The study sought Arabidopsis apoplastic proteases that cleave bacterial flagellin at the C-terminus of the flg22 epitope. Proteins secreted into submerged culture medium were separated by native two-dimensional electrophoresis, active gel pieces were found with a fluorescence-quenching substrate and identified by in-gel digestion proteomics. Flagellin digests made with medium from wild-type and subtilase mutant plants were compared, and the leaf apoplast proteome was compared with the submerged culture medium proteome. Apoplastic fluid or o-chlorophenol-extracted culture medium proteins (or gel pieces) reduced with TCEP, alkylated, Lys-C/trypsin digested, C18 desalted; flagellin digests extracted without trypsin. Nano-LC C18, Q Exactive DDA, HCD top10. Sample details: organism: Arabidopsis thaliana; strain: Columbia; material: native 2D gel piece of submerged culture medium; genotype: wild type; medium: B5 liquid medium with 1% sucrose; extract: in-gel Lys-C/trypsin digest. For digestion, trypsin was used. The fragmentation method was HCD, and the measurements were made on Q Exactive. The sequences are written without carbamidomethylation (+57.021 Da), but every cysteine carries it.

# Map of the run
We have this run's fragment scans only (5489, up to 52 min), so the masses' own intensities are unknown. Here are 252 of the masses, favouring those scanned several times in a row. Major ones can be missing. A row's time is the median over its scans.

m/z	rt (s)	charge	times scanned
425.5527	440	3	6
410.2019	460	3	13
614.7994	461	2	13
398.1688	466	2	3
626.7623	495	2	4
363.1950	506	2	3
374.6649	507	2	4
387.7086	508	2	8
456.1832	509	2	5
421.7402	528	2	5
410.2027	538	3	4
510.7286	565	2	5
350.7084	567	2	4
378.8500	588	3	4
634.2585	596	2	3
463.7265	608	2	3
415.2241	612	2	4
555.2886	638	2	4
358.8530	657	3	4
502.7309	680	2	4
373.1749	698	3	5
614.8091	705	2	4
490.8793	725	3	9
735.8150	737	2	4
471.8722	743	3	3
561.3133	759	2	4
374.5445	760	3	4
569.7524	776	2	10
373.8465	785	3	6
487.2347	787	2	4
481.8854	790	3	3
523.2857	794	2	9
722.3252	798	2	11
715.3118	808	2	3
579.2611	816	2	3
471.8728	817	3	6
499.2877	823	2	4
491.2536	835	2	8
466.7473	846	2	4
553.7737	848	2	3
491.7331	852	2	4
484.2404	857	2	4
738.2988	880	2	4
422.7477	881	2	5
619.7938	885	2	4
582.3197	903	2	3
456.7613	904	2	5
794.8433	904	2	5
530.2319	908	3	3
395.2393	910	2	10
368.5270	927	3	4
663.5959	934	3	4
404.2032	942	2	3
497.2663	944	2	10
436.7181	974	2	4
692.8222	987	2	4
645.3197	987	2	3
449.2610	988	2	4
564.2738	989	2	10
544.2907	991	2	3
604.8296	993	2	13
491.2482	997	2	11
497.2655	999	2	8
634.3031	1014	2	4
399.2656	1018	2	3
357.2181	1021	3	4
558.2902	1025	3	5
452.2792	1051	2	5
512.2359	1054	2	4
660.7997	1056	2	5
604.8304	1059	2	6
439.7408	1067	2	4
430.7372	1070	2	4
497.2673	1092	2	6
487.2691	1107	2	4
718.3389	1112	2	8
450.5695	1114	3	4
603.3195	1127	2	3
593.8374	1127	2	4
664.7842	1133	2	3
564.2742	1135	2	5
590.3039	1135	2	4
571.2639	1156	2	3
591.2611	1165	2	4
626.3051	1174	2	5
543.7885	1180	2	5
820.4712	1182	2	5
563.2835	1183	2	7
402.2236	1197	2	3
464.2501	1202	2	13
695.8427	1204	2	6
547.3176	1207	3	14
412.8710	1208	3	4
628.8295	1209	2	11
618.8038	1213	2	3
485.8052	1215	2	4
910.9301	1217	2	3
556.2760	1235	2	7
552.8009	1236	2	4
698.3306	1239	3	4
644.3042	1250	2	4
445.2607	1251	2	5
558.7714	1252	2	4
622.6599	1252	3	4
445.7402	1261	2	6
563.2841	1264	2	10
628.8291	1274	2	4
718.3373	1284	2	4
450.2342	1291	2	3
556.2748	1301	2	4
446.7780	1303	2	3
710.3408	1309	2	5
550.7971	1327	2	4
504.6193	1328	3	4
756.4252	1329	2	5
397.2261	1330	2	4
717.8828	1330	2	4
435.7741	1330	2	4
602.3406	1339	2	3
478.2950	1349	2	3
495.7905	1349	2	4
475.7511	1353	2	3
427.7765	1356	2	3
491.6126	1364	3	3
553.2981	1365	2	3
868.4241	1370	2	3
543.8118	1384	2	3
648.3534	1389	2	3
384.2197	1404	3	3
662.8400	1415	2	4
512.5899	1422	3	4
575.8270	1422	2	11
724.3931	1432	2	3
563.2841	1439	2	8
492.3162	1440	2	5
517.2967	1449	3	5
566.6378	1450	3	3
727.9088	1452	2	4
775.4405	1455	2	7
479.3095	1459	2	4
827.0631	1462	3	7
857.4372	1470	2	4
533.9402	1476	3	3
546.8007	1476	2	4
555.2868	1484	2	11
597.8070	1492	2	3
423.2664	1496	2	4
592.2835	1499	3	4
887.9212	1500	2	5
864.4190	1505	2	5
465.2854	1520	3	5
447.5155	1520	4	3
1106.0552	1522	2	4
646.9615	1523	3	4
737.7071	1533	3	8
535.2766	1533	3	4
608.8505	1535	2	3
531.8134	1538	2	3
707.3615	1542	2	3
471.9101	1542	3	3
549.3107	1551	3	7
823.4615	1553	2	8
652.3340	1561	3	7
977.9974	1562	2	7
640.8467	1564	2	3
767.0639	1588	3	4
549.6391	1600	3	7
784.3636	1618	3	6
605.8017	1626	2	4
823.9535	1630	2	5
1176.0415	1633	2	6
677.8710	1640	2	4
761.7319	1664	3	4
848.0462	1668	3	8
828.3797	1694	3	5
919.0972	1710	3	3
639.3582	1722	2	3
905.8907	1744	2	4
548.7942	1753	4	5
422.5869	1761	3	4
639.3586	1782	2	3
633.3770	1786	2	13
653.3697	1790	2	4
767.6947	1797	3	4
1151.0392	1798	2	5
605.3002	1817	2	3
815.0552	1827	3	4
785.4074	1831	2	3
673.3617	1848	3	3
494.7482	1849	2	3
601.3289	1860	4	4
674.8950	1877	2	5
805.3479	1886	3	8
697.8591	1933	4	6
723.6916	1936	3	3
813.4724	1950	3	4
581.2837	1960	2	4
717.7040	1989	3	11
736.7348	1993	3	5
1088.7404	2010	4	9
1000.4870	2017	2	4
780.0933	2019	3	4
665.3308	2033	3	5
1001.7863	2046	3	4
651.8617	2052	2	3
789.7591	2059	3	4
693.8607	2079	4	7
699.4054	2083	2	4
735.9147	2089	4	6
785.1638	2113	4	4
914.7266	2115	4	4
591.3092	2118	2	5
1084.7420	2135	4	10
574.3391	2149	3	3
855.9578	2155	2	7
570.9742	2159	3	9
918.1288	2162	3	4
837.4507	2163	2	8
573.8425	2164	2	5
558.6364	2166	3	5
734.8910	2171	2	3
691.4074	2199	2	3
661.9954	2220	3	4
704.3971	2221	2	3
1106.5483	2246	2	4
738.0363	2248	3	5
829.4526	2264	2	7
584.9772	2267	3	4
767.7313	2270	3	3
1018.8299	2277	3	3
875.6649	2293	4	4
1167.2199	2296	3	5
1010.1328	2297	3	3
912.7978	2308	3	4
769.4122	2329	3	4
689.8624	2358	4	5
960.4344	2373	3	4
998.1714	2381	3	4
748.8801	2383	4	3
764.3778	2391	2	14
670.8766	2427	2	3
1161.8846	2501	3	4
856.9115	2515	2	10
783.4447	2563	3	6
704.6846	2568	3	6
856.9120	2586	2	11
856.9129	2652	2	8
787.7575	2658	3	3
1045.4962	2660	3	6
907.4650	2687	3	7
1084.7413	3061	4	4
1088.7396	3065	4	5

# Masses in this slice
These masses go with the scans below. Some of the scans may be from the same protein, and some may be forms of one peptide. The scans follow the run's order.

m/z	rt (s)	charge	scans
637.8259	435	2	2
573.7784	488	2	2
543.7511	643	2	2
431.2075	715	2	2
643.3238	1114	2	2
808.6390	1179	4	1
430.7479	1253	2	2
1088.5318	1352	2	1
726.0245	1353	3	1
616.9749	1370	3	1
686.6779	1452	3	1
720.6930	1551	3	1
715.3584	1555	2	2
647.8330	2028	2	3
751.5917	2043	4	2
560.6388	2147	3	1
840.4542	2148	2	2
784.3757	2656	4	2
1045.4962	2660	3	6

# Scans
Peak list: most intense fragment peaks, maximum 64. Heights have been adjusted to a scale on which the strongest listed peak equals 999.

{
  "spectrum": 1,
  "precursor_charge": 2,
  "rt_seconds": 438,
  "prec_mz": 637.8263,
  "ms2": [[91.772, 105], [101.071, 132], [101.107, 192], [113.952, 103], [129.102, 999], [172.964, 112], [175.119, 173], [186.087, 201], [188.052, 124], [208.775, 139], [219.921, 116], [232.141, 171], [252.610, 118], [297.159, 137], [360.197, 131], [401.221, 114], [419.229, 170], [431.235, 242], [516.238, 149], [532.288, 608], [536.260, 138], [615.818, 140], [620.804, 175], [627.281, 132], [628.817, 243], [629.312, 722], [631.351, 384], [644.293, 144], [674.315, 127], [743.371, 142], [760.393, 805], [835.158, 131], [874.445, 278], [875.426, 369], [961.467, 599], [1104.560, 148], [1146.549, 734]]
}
Peak annotations: 101.071 [Q immonium], 101.107 [a1], 175.119 [y1], 186.087 [internal GQ], 232.141 [y2], 297.159 [b3-NH3], 360.197 [y3], 401.221 [b4], 431.235 [y4], 532.288 [y5], 536.260 [y10-H2O²⁺], 627.281 [b6-NH3], 628.817 [parent-H2O²⁺], 629.312 [parent-NH3²⁺], 631.351 [y6], 644.293 [b6], 743.371 [b7], 760.393 [y7], 874.445 [y8], 961.467 [y9], 1146.549 [y11]
Interpretation: KGQSNEVTAQGR
Reliability: confident
From: Probable pectinesterase/pectinesterase inhibitor 20 (PME20, O22256, Arabidopsis thaliana)

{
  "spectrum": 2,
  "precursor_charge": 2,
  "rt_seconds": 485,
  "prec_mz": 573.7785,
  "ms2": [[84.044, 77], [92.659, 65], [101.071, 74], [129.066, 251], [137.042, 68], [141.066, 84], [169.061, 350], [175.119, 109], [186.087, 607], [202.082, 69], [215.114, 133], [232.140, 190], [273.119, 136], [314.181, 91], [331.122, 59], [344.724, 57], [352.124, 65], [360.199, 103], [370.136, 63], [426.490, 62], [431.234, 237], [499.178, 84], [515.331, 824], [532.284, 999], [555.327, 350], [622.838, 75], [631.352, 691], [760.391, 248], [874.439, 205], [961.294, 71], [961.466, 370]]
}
Relative to scan 1, the neutral mass is about 128.10 Da lighter. Shared peaks include scan 1's y2, y3, y4, y5, y6, y7, y8 and y9. Shifted by that mass: scan 1's b4 to 273.119 (b3 here).
Peak annotations: 84.044 [E-H2O immonium], 101.071 [Q immonium], 169.061 [b2-NH3], 175.119 [y1], 186.087 [b2], 202.082 [internal SN], 215.114 [y2-NH3], 232.140 [y2], 273.119 [b3], 331.122 [internal SNE], 360.199 [y3], 370.136 [b4-NH3], 431.234 [y4], 499.178 [b5-NH3], 532.284 [y5], 631.352 [y6], 760.391 [y7], 874.439 [y8], 961.466 [y9]
Interpretation: GQSNEVTAQGR
Reliability: confident
From: Probable pectinesterase/pectinesterase inhibitor 20 (PME20, O22256, Arabidopsis thaliana)

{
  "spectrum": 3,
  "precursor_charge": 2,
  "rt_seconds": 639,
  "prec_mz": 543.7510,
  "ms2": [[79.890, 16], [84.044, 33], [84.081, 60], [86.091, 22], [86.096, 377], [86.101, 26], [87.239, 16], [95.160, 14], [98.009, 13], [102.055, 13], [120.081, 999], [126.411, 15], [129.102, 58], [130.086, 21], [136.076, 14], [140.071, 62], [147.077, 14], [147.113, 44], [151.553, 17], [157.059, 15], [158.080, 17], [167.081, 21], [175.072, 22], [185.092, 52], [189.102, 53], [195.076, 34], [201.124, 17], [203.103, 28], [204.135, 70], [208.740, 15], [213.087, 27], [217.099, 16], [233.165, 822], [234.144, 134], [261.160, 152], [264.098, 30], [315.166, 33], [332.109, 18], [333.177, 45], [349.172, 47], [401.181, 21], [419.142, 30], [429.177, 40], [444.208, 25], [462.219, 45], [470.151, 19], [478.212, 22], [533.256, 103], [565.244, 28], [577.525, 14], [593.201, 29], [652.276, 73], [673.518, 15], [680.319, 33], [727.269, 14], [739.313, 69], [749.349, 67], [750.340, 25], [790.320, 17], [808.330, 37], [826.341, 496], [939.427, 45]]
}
Peak annotations: 84.044 [E-H2O immonium], 84.081 [K-NH3 immonium], 86.096 [L/I immonium], 102.055 [E immonium], 120.081 [F immonium], 129.102 [y1-H2O], 130.086 [y1-NH3], 147.077 [internal SS-CO], 147.113 [y1], 157.059 [internal SS-H2O], 175.072 [internal SS], 201.124 [internal LS], 233.165 [a2], 234.144 [y2], 261.160 [b2], 332.109 [internal SED], 349.172 [y3], 419.142 [internal SSED], 478.212 [y4], 565.244 [y5], 652.276 [y6], 739.313 [y7], 808.330 [y8-H2O], 826.341 [y8], 939.427 [y9]
Interpretation: FLSSSSEDSK
Reliability: confident
From: Receptor-like protein kinase FERONIA (FER, Q9SCZ4, Arabidopsis thaliana)

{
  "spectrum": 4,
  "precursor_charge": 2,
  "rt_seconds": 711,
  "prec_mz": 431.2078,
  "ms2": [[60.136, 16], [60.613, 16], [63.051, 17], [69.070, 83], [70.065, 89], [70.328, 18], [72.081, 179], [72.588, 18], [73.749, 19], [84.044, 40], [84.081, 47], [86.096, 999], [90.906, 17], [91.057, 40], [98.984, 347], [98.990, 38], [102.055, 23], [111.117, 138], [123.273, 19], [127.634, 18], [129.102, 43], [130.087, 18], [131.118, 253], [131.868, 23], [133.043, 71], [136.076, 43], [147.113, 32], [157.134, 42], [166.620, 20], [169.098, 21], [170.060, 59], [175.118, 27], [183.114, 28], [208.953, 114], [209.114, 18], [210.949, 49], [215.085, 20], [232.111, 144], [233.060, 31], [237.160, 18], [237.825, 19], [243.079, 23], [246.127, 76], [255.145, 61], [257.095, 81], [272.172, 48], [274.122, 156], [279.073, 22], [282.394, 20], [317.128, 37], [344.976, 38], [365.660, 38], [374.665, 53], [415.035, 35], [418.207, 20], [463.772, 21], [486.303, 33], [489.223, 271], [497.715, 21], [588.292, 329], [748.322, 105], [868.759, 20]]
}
Peak annotations: 70.065 [P immonium], 72.081 [V immonium], 86.096 [L/I immonium], 133.043 [C(cam) immonium], 175.118 [y1], 246.127 [a2], 255.145 [y2-NH3], 272.172 [y2], 274.122 [b2], 317.128 [internal VCG], 374.665 [y6²⁺], 489.223 [y4], 588.292 [y5], 748.322 [y6]
Interpretation: ICVCGPR
Reliability: confident
From: Anaphase-promoting complex subunit 1 (APC1, Q9FFF9, Arabidopsis thaliana)

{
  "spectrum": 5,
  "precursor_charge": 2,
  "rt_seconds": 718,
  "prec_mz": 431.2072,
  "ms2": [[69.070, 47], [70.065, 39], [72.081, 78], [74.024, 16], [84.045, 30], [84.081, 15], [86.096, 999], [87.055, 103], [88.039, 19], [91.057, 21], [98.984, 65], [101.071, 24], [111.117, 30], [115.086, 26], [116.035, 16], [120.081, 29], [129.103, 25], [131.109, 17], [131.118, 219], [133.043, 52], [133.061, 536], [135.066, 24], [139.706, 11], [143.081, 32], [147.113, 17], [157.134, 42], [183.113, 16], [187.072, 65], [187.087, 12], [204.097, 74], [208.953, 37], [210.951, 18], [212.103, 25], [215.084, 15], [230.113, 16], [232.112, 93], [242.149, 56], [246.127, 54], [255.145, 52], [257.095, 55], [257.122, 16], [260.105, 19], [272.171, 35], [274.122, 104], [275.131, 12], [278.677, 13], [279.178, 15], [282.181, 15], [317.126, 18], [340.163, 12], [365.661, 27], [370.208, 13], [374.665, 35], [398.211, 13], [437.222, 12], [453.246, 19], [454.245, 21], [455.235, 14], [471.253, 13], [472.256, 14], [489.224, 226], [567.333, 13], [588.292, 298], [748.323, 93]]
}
The same precursor as scan 4 and at about the same time. Shared peaks include scan 4's b2, y2, y4, y5, y6 and y6²⁺.
Peak annotations: 70.065 [P immonium], 72.081 [V immonium], 86.096 [L/I immonium], 133.043 [C(cam) immonium], 232.112 [internal CV-CO], 246.127 [a2], 255.145 [y2-NH3], 260.105 [internal CV], 272.171 [y2], 274.122 [b2], 317.126 [internal VCG], 374.665 [y6²⁺], 489.224 [y4], 588.292 [y5], 748.323 [y6]
Interpretation: ICVCGPR
Reliability: fairly confident
From: Anaphase-promoting complex subunit 1 (APC1, Q9FFF9, Arabidopsis thaliana)

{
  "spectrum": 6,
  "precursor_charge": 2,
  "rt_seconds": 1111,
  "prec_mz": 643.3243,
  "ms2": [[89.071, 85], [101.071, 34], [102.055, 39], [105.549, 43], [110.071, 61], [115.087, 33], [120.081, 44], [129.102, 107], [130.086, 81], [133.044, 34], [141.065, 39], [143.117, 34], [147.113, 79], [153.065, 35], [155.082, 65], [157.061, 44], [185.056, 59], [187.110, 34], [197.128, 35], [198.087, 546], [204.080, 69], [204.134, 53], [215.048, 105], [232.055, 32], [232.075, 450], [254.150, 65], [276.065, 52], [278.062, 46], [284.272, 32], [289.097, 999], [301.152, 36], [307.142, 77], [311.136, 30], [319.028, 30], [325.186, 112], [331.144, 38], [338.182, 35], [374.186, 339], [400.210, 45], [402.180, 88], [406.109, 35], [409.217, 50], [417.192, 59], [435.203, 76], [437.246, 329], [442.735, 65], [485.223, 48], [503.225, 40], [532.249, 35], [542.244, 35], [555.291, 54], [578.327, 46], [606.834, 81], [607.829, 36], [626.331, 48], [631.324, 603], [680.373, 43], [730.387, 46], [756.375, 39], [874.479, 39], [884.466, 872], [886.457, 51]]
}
Peak annotations: 101.071 [Q immonium], 129.102 [y1-H2O], 130.086 [y1-NH3], 133.044 [C(cam) immonium], 147.113 [y1], 155.082 [internal PG], 197.128 [internal VP], 204.080 [a2], 232.075 [b2], 254.150 [internal PGV], 289.097 [b3], 307.142 [y2], 325.186 [internal PVQ], 331.144 [internal CGI], 374.186 [a4], 402.180 [b4], 417.192 [y3-H2O], 435.203 [y3], 442.735 [y8²⁺], 578.327 [internal PGVPVQ], 631.324 [y5], 730.387 [y6], 884.466 [y8]
Interpretation: ACGIPGVPVQCK
Reliability: confident
From: Non-specific lipid transfer protein GPI-anchored 21 (LTPG21, Q1G2Y5, Arabidopsis thaliana)

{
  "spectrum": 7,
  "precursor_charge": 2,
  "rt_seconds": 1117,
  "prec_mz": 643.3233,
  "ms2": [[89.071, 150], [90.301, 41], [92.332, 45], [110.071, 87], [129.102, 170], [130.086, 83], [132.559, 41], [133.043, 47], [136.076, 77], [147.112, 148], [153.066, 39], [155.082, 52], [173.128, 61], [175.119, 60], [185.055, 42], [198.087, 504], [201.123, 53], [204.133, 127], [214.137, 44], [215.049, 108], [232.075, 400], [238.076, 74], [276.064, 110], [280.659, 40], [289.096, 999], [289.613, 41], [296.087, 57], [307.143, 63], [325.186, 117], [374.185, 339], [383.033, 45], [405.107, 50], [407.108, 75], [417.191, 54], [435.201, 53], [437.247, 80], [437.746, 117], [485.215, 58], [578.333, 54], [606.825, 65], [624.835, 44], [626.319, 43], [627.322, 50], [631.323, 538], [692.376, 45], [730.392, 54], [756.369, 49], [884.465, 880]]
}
The same precursor as scan 6 and at about the same time. The peaks in common include that scan's b2, b3, y1, y2, y3, y5, y6 and y8.
Peak annotations: 129.102 [y1-H2O], 130.086 [y1-NH3], 133.043 [C(cam) immonium], 147.112 [y1], 155.082 [internal PG], 232.075 [b2], 289.096 [b3], 307.143 [y2], 325.186 [internal PVQ], 417.191 [y3-H2O], 435.201 [y3], 485.215 [internal PVQC], 578.333 [internal PGVPVQ], 631.323 [y5], 730.392 [y6], 884.465 [y8]
Interpretation: ACGIPGVPVQCK
Reliability: confident
From: Non-specific lipid transfer protein GPI-anchored 21 (LTPG21, Q1G2Y5, Arabidopsis thaliana)

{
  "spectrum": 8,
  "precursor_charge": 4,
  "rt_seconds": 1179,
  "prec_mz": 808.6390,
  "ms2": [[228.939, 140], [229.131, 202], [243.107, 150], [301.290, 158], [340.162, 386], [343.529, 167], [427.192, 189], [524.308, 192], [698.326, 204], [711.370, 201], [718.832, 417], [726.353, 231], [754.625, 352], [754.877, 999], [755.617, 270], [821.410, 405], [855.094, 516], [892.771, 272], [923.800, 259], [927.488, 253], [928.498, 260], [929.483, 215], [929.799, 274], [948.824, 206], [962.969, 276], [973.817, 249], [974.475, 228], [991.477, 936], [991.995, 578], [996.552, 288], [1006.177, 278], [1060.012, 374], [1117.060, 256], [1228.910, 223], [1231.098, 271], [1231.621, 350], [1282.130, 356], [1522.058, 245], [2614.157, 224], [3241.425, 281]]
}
Peak annotations: 340.162 [internal PNQ], 711.370 [y6], 892.771 [y25³⁺], 962.969 [y17²⁺], 991.477 [y18²⁺], 996.552 [y9], 1060.012 [y19²⁺], 1231.098 [y23²⁺]
Interpretation: TDPNQNTGTAIHGCTIRPADDLATSNYTVK
Reliability: tentative
From: Probable pectinesterase/pectinesterase inhibitor 20 (PME20, O22256, Arabidopsis thaliana), if the peptide is right

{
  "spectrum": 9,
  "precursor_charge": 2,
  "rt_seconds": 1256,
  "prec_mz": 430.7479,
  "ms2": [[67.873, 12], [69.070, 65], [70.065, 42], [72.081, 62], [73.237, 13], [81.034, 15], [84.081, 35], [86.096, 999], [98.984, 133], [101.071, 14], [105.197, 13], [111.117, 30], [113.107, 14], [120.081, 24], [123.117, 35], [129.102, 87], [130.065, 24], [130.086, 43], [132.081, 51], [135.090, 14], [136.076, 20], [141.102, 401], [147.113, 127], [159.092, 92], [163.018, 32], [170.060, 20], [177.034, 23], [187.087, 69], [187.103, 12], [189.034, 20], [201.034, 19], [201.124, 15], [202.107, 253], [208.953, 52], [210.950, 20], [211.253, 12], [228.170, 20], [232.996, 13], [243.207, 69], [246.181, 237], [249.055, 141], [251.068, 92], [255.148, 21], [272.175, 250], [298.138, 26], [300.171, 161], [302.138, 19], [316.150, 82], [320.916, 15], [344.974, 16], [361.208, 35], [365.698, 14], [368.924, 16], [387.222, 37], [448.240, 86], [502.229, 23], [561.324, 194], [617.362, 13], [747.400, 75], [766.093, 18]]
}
Peak annotations: 72.081 [V immonium], 84.081 [K-NH3 immonium], 86.096 [L/I immonium], 129.102 [y1-H2O], 130.086 [y1-NH3], 147.113 [y1], 159.092 [W immonium], 201.124 [internal IS], 228.170 [y2-H2O], 246.181 [y2], 272.175 [a2], 298.138 [internal ISD-H2O], 300.171 [b2], 316.150 [internal ISD], 361.208 [y3], 448.240 [y4], 502.229 [internal WISD], 561.324 [y5], 747.400 [y6]
Interpretation: IWISDVK
Reliability: confident
From: Receptor-like protein kinase FERONIA (FER, Q9SCZ4, Arabidopsis thaliana)

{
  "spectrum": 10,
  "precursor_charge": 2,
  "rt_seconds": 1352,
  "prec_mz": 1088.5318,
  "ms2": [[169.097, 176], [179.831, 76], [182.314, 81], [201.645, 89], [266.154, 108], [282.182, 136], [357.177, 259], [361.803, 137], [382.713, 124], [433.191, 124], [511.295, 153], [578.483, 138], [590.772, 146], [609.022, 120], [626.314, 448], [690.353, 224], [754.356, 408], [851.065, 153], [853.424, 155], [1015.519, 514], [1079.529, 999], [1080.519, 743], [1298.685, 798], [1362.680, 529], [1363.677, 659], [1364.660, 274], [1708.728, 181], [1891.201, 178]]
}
Peak annotations: 282.182 [internal PAL], 357.177 [b4], 626.314 [internal PALTQD], 754.356 [y6], 853.424 [y7], 1015.519 [y9-CH4SO], 1079.529 [y9], 1080.519 [b11-NH3], 1362.680 [y12], 1363.677 [y12 iso1]
Interpretation: TSPALTQDPSVPEVPYM(ox)TAR
Reliability: fairly confident
From: Receptor-like protein kinase FERONIA (FER, Q9SCZ4, Arabidopsis thaliana)

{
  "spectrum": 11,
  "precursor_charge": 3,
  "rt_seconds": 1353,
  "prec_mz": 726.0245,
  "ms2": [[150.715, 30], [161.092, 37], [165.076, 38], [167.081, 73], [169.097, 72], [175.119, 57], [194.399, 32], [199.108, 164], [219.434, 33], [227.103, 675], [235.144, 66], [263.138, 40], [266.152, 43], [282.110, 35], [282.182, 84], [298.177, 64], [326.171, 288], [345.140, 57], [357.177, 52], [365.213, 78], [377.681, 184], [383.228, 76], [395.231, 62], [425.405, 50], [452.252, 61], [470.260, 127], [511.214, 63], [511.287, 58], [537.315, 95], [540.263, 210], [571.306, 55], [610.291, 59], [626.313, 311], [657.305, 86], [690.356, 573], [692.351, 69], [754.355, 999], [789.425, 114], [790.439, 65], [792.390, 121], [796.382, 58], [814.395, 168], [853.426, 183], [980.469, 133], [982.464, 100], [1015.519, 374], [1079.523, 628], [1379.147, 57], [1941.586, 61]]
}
The same neutral mass as scan 10, in a different charge state and at about the same time. Recurring here: scan 10's b4, y6, y7 and y9.
Peak annotations: 161.092 [a2], 169.097 [internal PA], 175.119 [y1], 199.108 [internal PE-CO], 227.103 [internal PE], 282.182 [internal PAL], 326.171 [internal VPE], 345.140 [internal TQD], 357.177 [b4], 377.681 [y6²⁺], 383.228 [internal PALT], 452.252 [b5-H2O], 470.260 [b5], 511.287 [internal PALTQ], 540.263 [y9²⁺], 571.306 [b6], 626.313 [internal PALTQD], 657.305 [y5], 690.356 [y6-CH4SO], 754.355 [y6], 789.425 [y7-CH4SO], 796.382 [b8-H2O], 814.395 [b8], 853.426 [y7], 980.469 [b10-H2O], 982.464 [y8], 1015.519 [y9-CH4SO], 1079.523 [y9]
Interpretation: TSPALTQDPSVPEVPYM(ox)TAR
Reliability: confident
From: Receptor-like protein kinase FERONIA (FER, Q9SCZ4, Arabidopsis thaliana)

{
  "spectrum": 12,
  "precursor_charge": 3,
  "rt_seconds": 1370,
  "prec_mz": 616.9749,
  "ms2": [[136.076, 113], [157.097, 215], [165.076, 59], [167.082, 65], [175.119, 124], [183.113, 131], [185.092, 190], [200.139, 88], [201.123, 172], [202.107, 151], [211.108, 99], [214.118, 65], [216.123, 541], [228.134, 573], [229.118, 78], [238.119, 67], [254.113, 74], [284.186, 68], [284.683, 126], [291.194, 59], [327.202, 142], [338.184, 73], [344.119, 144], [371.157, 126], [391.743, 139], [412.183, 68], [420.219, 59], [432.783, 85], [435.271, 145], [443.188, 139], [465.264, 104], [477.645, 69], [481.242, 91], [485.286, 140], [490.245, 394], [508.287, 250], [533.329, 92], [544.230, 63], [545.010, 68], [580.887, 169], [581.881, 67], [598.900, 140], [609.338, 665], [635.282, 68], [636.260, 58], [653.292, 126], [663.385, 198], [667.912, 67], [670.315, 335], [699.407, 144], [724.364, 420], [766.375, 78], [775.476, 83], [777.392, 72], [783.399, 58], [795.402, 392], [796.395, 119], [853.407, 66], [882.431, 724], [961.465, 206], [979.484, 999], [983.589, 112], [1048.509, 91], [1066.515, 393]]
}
Peak annotations: 136.076 [Y immonium], 157.097 [internal VG], 167.082 [internal SP-H2O], 175.119 [y1], 183.113 [internal IS-H2O], 185.092 [internal SP], 200.139 [a2], 201.123 [internal IS], 211.108 [b2-NH3], 214.118 [internal NV], 228.134 [b2], 229.118 [internal DI], 327.202 [b3], 338.184 [y2], 344.119 [internal GGND], 371.157 [internal PSAD], 481.242 [y9-H2O²⁺], 490.245 [y9²⁺], 508.287 [y4], 609.338 [y5], 653.292 [b7-NH3], 670.315 [b7], 724.364 [y6], 766.375 [b8-NH3], 777.392 [y7-H2O], 783.399 [b8], 795.402 [y7], 853.407 [b9-NH3], 882.431 [y8], 961.465 [y9-H2O], 979.484 [y9], 1048.509 [y10-H2O], 1066.515 [y10]
Interpretation: LNVGGNDISPSADTGLYR
Reliability: confident
From: Receptor-like protein kinase FERONIA (FER, Q9SCZ4, Arabidopsis thaliana)

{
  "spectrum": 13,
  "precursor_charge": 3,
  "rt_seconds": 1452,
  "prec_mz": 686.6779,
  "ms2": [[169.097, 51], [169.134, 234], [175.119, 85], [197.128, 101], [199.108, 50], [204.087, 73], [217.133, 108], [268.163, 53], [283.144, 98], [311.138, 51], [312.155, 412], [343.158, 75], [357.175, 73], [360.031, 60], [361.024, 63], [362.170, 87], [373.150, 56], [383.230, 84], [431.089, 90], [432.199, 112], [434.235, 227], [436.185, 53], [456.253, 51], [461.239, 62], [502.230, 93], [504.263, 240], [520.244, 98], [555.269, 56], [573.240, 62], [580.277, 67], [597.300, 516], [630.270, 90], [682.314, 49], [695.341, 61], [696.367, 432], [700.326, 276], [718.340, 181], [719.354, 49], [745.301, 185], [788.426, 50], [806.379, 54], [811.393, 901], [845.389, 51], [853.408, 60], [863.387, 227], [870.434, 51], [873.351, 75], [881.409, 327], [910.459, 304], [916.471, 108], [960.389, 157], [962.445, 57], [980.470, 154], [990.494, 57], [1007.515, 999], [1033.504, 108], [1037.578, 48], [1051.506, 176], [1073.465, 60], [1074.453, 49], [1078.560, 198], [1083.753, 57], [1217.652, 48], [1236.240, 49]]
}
Peak annotations: 169.097 [internal AP], 169.134 [internal PV-CO], 175.119 [y1], 197.128 [internal PV], 199.108 [internal PT], 268.163 [internal VAP], 312.155 [internal PVD], 357.175 [internal PTGT], 362.170 [b3], 434.235 [y4], 461.239 [internal PTYV], 502.230 [b5-H2O], 504.263 [y9²⁺], 520.244 [b5], 580.277 [y5-NH3], 597.300 [y5], 696.367 [y6], 700.326 [b7-H2O], 718.340 [b7], 811.393 [y7], 853.408 [a8], 863.387 [b8-H2O], 881.409 [b8], 910.459 [y8], 980.470 [b9], 990.494 [y9-NH3], 1007.515 [y9], 1033.504 [b10-H2O], 1051.506 [b10], 1078.560 [y10]
Interpretation: YPTGTPTYVAPVDVYSTAR
Reliability: confident
From: Receptor-like protein kinase FERONIA (FER, Q9SCZ4, Arabidopsis thaliana)

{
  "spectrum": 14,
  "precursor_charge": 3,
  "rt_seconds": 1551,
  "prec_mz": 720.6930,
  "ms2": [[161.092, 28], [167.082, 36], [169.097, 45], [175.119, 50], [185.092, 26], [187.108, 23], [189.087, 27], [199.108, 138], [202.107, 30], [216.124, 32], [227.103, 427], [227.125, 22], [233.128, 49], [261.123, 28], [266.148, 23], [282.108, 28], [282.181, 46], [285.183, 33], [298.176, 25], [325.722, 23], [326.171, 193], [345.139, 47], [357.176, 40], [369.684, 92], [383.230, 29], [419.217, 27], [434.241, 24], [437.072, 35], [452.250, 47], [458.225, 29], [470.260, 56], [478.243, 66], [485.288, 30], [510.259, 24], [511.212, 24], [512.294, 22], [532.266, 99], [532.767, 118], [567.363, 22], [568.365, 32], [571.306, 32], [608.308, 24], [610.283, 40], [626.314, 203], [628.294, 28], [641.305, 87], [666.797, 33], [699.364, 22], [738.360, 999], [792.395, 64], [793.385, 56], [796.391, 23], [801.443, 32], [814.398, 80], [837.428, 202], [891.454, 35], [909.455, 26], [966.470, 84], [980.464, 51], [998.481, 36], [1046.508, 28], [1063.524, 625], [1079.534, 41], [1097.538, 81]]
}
Against scan 10, the neutral mass is about 15.99 Da lighter. The peaks in common include that scan's b4. Moved by the same mass: scan 10's y6 to 738.360, y7 to 837.428, y9 to 1063.524.
Peak annotations: 161.092 [a2], 167.082 [internal SP-H2O], 169.097 [internal PA], 175.119 [y1], 185.092 [internal SP], 187.108 [internal SV], 189.087 [b2], 199.108 [internal PE-CO], 227.103 [internal PE], 233.128 [internal PY-CO], 261.123 [internal PY], 282.181 [internal PAL], 326.171 [internal VPE], 345.139 [internal TQD], 357.176 [b4], 369.684 [y6²⁺], 383.230 [internal PALT], 419.217 [y7²⁺], 452.250 [b5-H2O], 458.225 [internal LTQD], 470.260 [b5], 478.243 [y4], 510.259 [internal PSVPE], 532.266 [y9²⁺], 532.767 [y9²⁺ iso1], 571.306 [b6], 626.314 [internal PALTQD], 641.305 [y5], 699.364 [b7], 738.360 [y6], 814.398 [b8], 837.428 [y7], 966.470 [y8], 980.464 [b10-H2O], 998.481 [b10], 1063.524 [y9], 1079.534 [b11-H2O], 1097.538 [b11]
Interpretation: TSPALTQDPSVPEVPYMTAR
Reliability: confident
From: Receptor-like protein kinase FERONIA (FER, Q9SCZ4, Arabidopsis thaliana)

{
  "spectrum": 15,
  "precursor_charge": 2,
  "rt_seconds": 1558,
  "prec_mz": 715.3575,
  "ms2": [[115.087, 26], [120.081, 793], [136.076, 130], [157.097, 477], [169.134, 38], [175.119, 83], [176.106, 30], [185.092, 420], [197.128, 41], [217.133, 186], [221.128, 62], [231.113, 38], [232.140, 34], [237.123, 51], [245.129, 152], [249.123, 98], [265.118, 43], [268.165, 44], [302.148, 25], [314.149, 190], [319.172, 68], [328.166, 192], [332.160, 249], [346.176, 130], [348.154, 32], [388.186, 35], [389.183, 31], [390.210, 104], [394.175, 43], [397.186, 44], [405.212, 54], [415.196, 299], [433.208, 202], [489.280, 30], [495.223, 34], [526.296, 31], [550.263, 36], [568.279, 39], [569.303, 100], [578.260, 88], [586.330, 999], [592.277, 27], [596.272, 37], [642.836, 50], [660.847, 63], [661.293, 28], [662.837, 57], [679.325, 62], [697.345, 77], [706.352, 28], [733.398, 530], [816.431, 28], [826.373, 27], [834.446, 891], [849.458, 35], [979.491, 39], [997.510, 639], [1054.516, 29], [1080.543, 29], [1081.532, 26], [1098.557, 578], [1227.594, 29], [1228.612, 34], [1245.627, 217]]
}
Peak annotations: 120.081 [F immonium], 136.076 [Y immonium], 157.097 [a2], 169.134 [internal PV-CO], 175.119 [y1], 185.092 [b2], 197.128 [internal PV], 217.133 [internal PF-CO], 221.128 [internal FT-CO], 231.113 [internal FT-H2O], 232.140 [y2], 237.123 [internal TY-CO], 245.129 [internal PF], 249.123 [internal FT], 265.118 [internal TY], 268.165 [internal PVA], 302.148 [y3-NH3], 314.149 [b3-H2O], 319.172 [y3], 328.166 [internal PFT-H2O], 332.160 [b3], 346.176 [internal PFT], 390.210 [y4], 405.212 [a4], 415.196 [b4-H2O], 433.208 [b4], 489.280 [y5], 568.279 [a5], 569.303 [y6-NH3], 578.260 [b5-H2O], 586.330 [y6], 596.272 [b5], 662.837 [y12-H2O²⁺], 706.352 [parent-H2O²⁺], 733.398 [y7], 816.431 [y8-H2O], 826.373 [b7-H2O], 834.446 [y8], 979.491 [y9-H2O], 997.510 [y9], 1080.543 [y10-H2O], 1081.532 [y10-NH3], 1098.557 [y10], 1245.627 [y11]
Interpretation: SPFTYTFPVASGR
Reliability: confident
From: Receptor-like protein kinase FERONIA (FER, Q9SCZ4, Arabidopsis thaliana)

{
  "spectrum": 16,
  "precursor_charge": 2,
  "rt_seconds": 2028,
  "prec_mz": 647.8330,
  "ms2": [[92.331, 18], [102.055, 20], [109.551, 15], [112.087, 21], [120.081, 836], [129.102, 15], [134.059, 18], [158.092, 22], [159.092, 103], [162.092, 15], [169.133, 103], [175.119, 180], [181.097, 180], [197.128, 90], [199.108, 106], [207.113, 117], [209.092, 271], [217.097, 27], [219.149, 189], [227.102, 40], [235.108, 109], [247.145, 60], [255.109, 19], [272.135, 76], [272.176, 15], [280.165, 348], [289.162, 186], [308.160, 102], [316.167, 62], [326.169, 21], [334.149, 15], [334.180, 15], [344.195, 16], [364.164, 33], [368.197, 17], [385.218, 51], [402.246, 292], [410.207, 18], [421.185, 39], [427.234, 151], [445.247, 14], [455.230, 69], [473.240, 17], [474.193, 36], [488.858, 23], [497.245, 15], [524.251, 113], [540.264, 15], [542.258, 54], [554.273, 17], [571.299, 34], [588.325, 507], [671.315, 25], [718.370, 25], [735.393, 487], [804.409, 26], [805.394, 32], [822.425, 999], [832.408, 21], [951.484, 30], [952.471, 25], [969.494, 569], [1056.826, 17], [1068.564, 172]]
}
Peak annotations: 102.055 [a1], 112.087 [R-NH3 immonium], 120.081 [F immonium], 158.092 [y1-NH3], 159.092 [W immonium], 169.133 [internal PV-CO], 175.119 [y1], 197.128 [internal PV], 199.108 [a2], 207.113 [internal FS-CO], 209.092 [b2-H2O], 217.097 [internal FS-H2O], 219.149 [internal VF-CO], 227.102 [b2], 235.108 [internal FS], 247.145 [internal VF], 272.135 [y2-NH3], 289.162 [y2], 308.160 [b3-H2O], 326.169 [b3], 344.195 [internal PVF], 368.197 [y5²⁺], 385.218 [y3-NH3], 402.246 [y3], 421.185 [internal SFW], 445.247 [a4], 455.230 [b4-H2O], 473.240 [b4], 542.258 [b5-H2O], 571.299 [y4-NH3], 588.325 [y4], 718.370 [y5-NH3], 735.393 [y5], 804.409 [y6-H2O], 805.394 [y6-NH3], 822.425 [y6], 951.484 [y7-H2O], 952.471 [y7-NH3], 969.494 [y7], 1068.564 [y8]
Interpretation: EPVFSFWLNR
Reliability: confident
From: Aspartic proteinase A1 (APA1, O65390, Arabidopsis thaliana)

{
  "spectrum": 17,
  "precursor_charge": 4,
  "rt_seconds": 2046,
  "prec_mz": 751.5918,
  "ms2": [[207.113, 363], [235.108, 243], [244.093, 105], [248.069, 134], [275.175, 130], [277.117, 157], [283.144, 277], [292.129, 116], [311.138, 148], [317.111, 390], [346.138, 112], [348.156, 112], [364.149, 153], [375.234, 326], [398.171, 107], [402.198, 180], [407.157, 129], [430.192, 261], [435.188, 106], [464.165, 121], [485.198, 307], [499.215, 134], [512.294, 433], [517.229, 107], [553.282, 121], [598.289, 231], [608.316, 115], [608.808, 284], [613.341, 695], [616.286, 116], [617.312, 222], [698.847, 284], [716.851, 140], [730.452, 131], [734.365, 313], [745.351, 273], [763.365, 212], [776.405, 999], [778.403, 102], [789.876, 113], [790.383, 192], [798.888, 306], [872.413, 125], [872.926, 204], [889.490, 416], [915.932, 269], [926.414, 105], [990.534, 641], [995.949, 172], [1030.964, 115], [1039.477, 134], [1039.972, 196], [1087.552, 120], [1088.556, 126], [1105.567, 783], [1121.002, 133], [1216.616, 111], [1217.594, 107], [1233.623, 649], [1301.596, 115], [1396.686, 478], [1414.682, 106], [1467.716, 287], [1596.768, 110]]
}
Peak annotations: 207.113 [internal SF-CO], 235.108 [internal SF], 244.093 [internal QD], 248.069 [internal SC], 277.117 [internal FE], 283.144 [internal FY-CO], 292.129 [internal YQ], 311.138 [internal FY], 317.111 [b4], 346.138 [internal SFE-H2O], 348.156 [internal FEA], 364.149 [internal SFE], 375.234 [y3], 398.171 [internal FYS], 402.198 [a5], 407.157 [internal YQD], 430.192 [b5], 435.188 [internal SFEA], 499.215 [b6-H2O], 512.294 [y4], 517.229 [b6], 553.282 [y9²⁺], 598.289 [b7-H2O], 608.316 [y10-H2O²⁺], 608.808 [y10-NH3²⁺], 613.341 [y5], 616.286 [b7], 617.312 [y10²⁺], 698.847 [y11²⁺], 734.365 [y12²⁺], 745.351 [b8-H2O], 763.365 [b8], 776.405 [y6], 789.876 [y13-H2O²⁺], 790.383 [y13-NH3²⁺], 798.888 [y13²⁺], 872.413 [y14²⁺], 889.490 [y7], 915.932 [y15²⁺], 926.414 [b9], 990.534 [y8], 995.949 [y16²⁺], 1030.964 [y17-NH3²⁺], 1039.477 [y17²⁺], 1039.972 [y17²⁺ iso1], 1087.552 [y9-H2O], 1088.556 [y9-NH3], 1105.567 [y9], 1121.002 [y18²⁺], 1216.616 [y10-NH3], 1233.623 [y10], 1396.686 [y11], 1467.716 [y12], 1596.768 [y13]
Interpretation: SGGDLSVFYSCSFEAYQDTLYTHSLR
Reliability: confident
From: Probable pectinesterase/pectinesterase inhibitor 20 (PME20, O22256, Arabidopsis thaliana)

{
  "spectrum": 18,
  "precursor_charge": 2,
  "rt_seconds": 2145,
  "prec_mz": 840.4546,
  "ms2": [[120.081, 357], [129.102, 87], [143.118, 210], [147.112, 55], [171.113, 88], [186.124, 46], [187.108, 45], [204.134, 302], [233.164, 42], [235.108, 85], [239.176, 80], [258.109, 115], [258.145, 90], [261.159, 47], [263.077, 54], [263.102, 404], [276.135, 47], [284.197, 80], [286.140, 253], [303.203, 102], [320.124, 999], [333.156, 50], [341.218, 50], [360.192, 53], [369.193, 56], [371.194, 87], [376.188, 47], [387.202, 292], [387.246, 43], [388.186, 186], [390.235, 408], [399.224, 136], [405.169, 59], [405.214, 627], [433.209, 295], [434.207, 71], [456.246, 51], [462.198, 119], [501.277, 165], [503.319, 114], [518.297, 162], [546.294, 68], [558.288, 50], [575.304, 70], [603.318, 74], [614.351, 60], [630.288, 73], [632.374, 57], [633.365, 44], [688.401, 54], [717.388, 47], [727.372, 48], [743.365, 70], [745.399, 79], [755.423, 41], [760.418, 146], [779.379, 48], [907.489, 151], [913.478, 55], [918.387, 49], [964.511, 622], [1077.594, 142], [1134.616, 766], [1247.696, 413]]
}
Peak annotations: 120.081 [F immonium], 129.102 [y1-H2O], 143.118 [internal GI-CO], 147.112 [y1], 171.113 [internal GI], 186.124 [y2-H2O], 187.108 [y2-NH3], 204.134 [y2], 235.108 [a2], 258.109 [internal QE], 263.102 [b2], 276.135 [internal FQ], 284.197 [internal GIL], 286.140 [internal DGI], 303.203 [y3], 320.124 [b3], 333.156 [internal GFQ], 341.218 [internal GILG], 371.194 [internal QEI], 390.235 [y4], 399.224 [internal DGIL], 405.214 [a4], 433.209 [b4], 462.198 [internal GFQE], 503.319 [y5], 518.297 [a5], 546.294 [b5], 603.318 [b6], 614.351 [y6-H2O], 760.418 [y7], 907.489 [y8], 964.511 [y9], 1077.594 [y10], 1134.616 [y11], 1247.696 [y12]
Interpretation: FDGILGLGFQEISVGK
Reliability: confident
From: Aspartic proteinase A1 (APA1, O65390, Arabidopsis thaliana)

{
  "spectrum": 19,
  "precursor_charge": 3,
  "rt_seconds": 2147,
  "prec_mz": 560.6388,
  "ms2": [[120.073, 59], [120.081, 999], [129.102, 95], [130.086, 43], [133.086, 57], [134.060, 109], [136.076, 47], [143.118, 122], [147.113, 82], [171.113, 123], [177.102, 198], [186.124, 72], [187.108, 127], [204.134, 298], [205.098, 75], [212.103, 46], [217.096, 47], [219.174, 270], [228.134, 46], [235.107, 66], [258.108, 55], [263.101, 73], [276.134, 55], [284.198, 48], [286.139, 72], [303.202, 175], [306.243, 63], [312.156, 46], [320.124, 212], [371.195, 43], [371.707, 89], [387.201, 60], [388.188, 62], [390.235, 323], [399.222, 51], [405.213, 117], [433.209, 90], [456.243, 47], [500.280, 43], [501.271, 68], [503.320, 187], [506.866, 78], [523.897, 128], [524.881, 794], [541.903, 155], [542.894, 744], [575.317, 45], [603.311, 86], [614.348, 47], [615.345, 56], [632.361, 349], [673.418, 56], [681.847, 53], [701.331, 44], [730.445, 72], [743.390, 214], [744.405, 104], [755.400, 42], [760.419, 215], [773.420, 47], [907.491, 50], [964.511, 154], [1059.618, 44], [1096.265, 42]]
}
Same neutral mass as scan 18, in a different charge state and at about the same time. Recurring here: that scan's y1, y2, y3, y4, y5, y7, y8 and y9.
Peak annotations: 120.081 [F immonium], 129.102 [y1-H2O], 130.086 [y1-NH3], 143.118 [internal GI-CO], 147.113 [y1], 171.113 [internal GI], 177.102 [internal GF-CO], 186.124 [y2-H2O], 187.108 [y2-NH3], 204.134 [y2], 205.098 [internal GF], 228.134 [internal GLG], 235.107 [a2], 258.108 [internal QE], 263.101 [b2], 276.134 [internal FQ], 284.198 [internal GIL], 286.139 [internal DGI], 303.202 [y3], 320.124 [b3], 371.195 [internal QEI], 371.707 [y7-H2O²⁺], 390.235 [y4], 399.222 [internal DGIL], 405.213 [a4], 433.209 [b4], 503.320 [y5], 575.317 [a6], 603.311 [b6], 614.348 [y6-H2O], 632.361 [y6], 743.390 [y7-NH3], 760.419 [y7], 773.420 [b8], 907.491 [y8], 964.511 [y9]
Interpretation: FDGILGLGFQEISVGK
Reliability: confident
From: Aspartic proteinase A1 (APA1, O65390, Arabidopsis thaliana)

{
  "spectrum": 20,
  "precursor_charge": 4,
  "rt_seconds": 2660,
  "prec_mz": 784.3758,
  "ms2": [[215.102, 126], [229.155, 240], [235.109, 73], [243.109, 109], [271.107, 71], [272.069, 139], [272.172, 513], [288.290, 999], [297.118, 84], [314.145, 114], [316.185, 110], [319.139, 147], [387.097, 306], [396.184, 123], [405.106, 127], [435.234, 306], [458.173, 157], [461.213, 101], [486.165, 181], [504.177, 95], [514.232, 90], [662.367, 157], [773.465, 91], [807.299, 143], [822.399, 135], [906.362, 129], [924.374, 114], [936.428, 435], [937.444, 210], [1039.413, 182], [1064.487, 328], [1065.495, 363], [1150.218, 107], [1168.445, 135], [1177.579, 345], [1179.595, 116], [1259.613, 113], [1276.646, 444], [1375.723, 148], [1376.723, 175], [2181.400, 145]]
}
Peak annotations: 215.102 [internal DV], 243.109 [internal QN], 272.069 [b2-H2O], 272.172 [y2], 314.145 [internal GNAA], 319.139 [internal FGN], 387.097 [b3-H2O], 405.106 [b3], 435.234 [y3], 486.165 [b4-H2O], 504.177 [b4], 662.367 [y5], 807.299 [b7-H2O], 822.399 [y6], 906.362 [b8-H2O], 924.374 [b8], 936.428 [y7], 1039.413 [b9], 1064.487 [y8], 1065.495 [y8 iso1], 1168.445 [b10-H2O], 1177.579 [y9], 1259.613 [y10-NH3], 1276.646 [y10], 1375.723 [y11], 1376.723 [y11 iso1]
Interpretation: ECDVYGTVDFIFGNAAVVLQNCNLYPR
Reliability: confident
From: Probable pectinesterase/pectinesterase inhibitor 20 (PME20, O22256, Arabidopsis thaliana)

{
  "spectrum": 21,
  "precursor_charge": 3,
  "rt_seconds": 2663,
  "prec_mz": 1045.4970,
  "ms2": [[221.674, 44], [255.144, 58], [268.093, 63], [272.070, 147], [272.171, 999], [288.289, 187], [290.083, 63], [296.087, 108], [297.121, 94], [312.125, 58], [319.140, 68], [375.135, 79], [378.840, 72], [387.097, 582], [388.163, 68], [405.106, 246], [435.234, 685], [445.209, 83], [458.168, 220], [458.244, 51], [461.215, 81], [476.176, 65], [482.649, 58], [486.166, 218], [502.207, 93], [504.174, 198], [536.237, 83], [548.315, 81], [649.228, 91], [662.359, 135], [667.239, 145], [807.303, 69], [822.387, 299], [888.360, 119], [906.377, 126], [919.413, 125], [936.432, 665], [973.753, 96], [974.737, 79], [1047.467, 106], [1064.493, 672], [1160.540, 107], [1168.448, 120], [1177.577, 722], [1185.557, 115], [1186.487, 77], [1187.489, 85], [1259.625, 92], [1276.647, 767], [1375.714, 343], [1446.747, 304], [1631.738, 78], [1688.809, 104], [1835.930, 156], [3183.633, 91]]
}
Same neutral mass as scan 20, at another charge and at about the same time. Shared peaks include that scan's y3, y5, y6, y7, y8, y9, y10 and y11.
Peak annotations: 255.144 [y2-NH3], 272.070 [b2-H2O], 272.171 [y2], 290.083 [b2], 319.140 [internal FGN], 375.135 [internal CDV], 387.097 [b3-H2O], 388.163 [internal CNL], 405.106 [b3], 435.234 [y3], 486.166 [b4-H2O], 502.207 [internal NCNL], 504.174 [b4], 548.315 [y4], 649.228 [b5-H2O], 662.359 [y5], 667.239 [b5], 807.303 [b7-H2O], 822.387 [y6], 919.413 [y7-NH3], 936.432 [y7], 1047.467 [y8-NH3], 1064.493 [y8], 1160.540 [y9-NH3], 1177.577 [y9], 1259.625 [y10-NH3], 1276.647 [y10], 1375.714 [y11], 1446.747 [y12], 1835.930 [y16]
Interpretation: ECDVYGTVDFIFGNAAVVLQNCNLYPR
Reliability: confident
From: Probable pectinesterase/pectinesterase inhibitor 20 (PME20, O22256, Arabidopsis thaliana)

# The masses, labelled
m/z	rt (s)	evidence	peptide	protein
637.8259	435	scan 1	KGQSNEVTAQGR	PME20
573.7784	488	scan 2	GQSNEVTAQGR	PME20
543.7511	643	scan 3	FLSSSSEDSK	FER
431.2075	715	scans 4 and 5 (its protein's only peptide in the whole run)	ICVCGPR	APC1 (rests on one peptide)
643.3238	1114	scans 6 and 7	ACGIPGVPVQCK	LTPG21
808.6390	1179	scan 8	TDPNQNTGTAIHGCTIRPADDLATSNYTVK (uncertain)	PME20, if the peptide is right
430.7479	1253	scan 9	IWISDVK	FER
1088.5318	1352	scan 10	TSPALTQDPSVPEVPYM(ox)TAR	FER
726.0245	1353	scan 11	TSPALTQDPSVPEVPYM(ox)TAR	FER
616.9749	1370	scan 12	LNVGGNDISPSADTGLYR	FER
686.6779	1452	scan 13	YPTGTPTYVAPVDVYSTAR	FER
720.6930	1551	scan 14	TSPALTQDPSVPEVPYMTAR	FER
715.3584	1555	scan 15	SPFTYTFPVASGR	FER
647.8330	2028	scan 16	EPVFSFWLNR	APA1
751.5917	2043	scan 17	SGGDLSVFYSCSFEAYQDTLYTHSLR	PME20
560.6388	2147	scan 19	FDGILGLGFQEISVGK	APA1
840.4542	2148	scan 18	FDGILGLGFQEISVGK	APA1
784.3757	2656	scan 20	ECDVYGTVDFIFGNAAVVLQNCNLYPR	PME20
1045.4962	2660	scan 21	ECDVYGTVDFIFGNAAVVLQNCNLYPR	PME20

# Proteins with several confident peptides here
- Scans 1, 2, 17, 20 and 21: 4 peptides of Probable pectinesterase/pectinesterase inhibitor 20 (PME20, O22256, Arabidopsis thaliana). These scans cover residues 359-384, 389-415 and 419-430 of its 560 residues. Scan 8 may belong here too.
- Scans 3, 9, 10, 11, 12, 13, 14 and 15: 6 peptides of Receptor-like protein kinase FERONIA (FER, Q9SCZ4, Arabidopsis thaliana). These scans cover residues 54-60, 63-92, 96-108, 229-246 and 274-292 of its 895 residues.
- Scans 16, 18 and 19: 2 peptides of Aspartic proteinase A1 (APA1, O65390, Arabidopsis thaliana). These scans cover residues 186-201 and 217-226 of its 506 residues.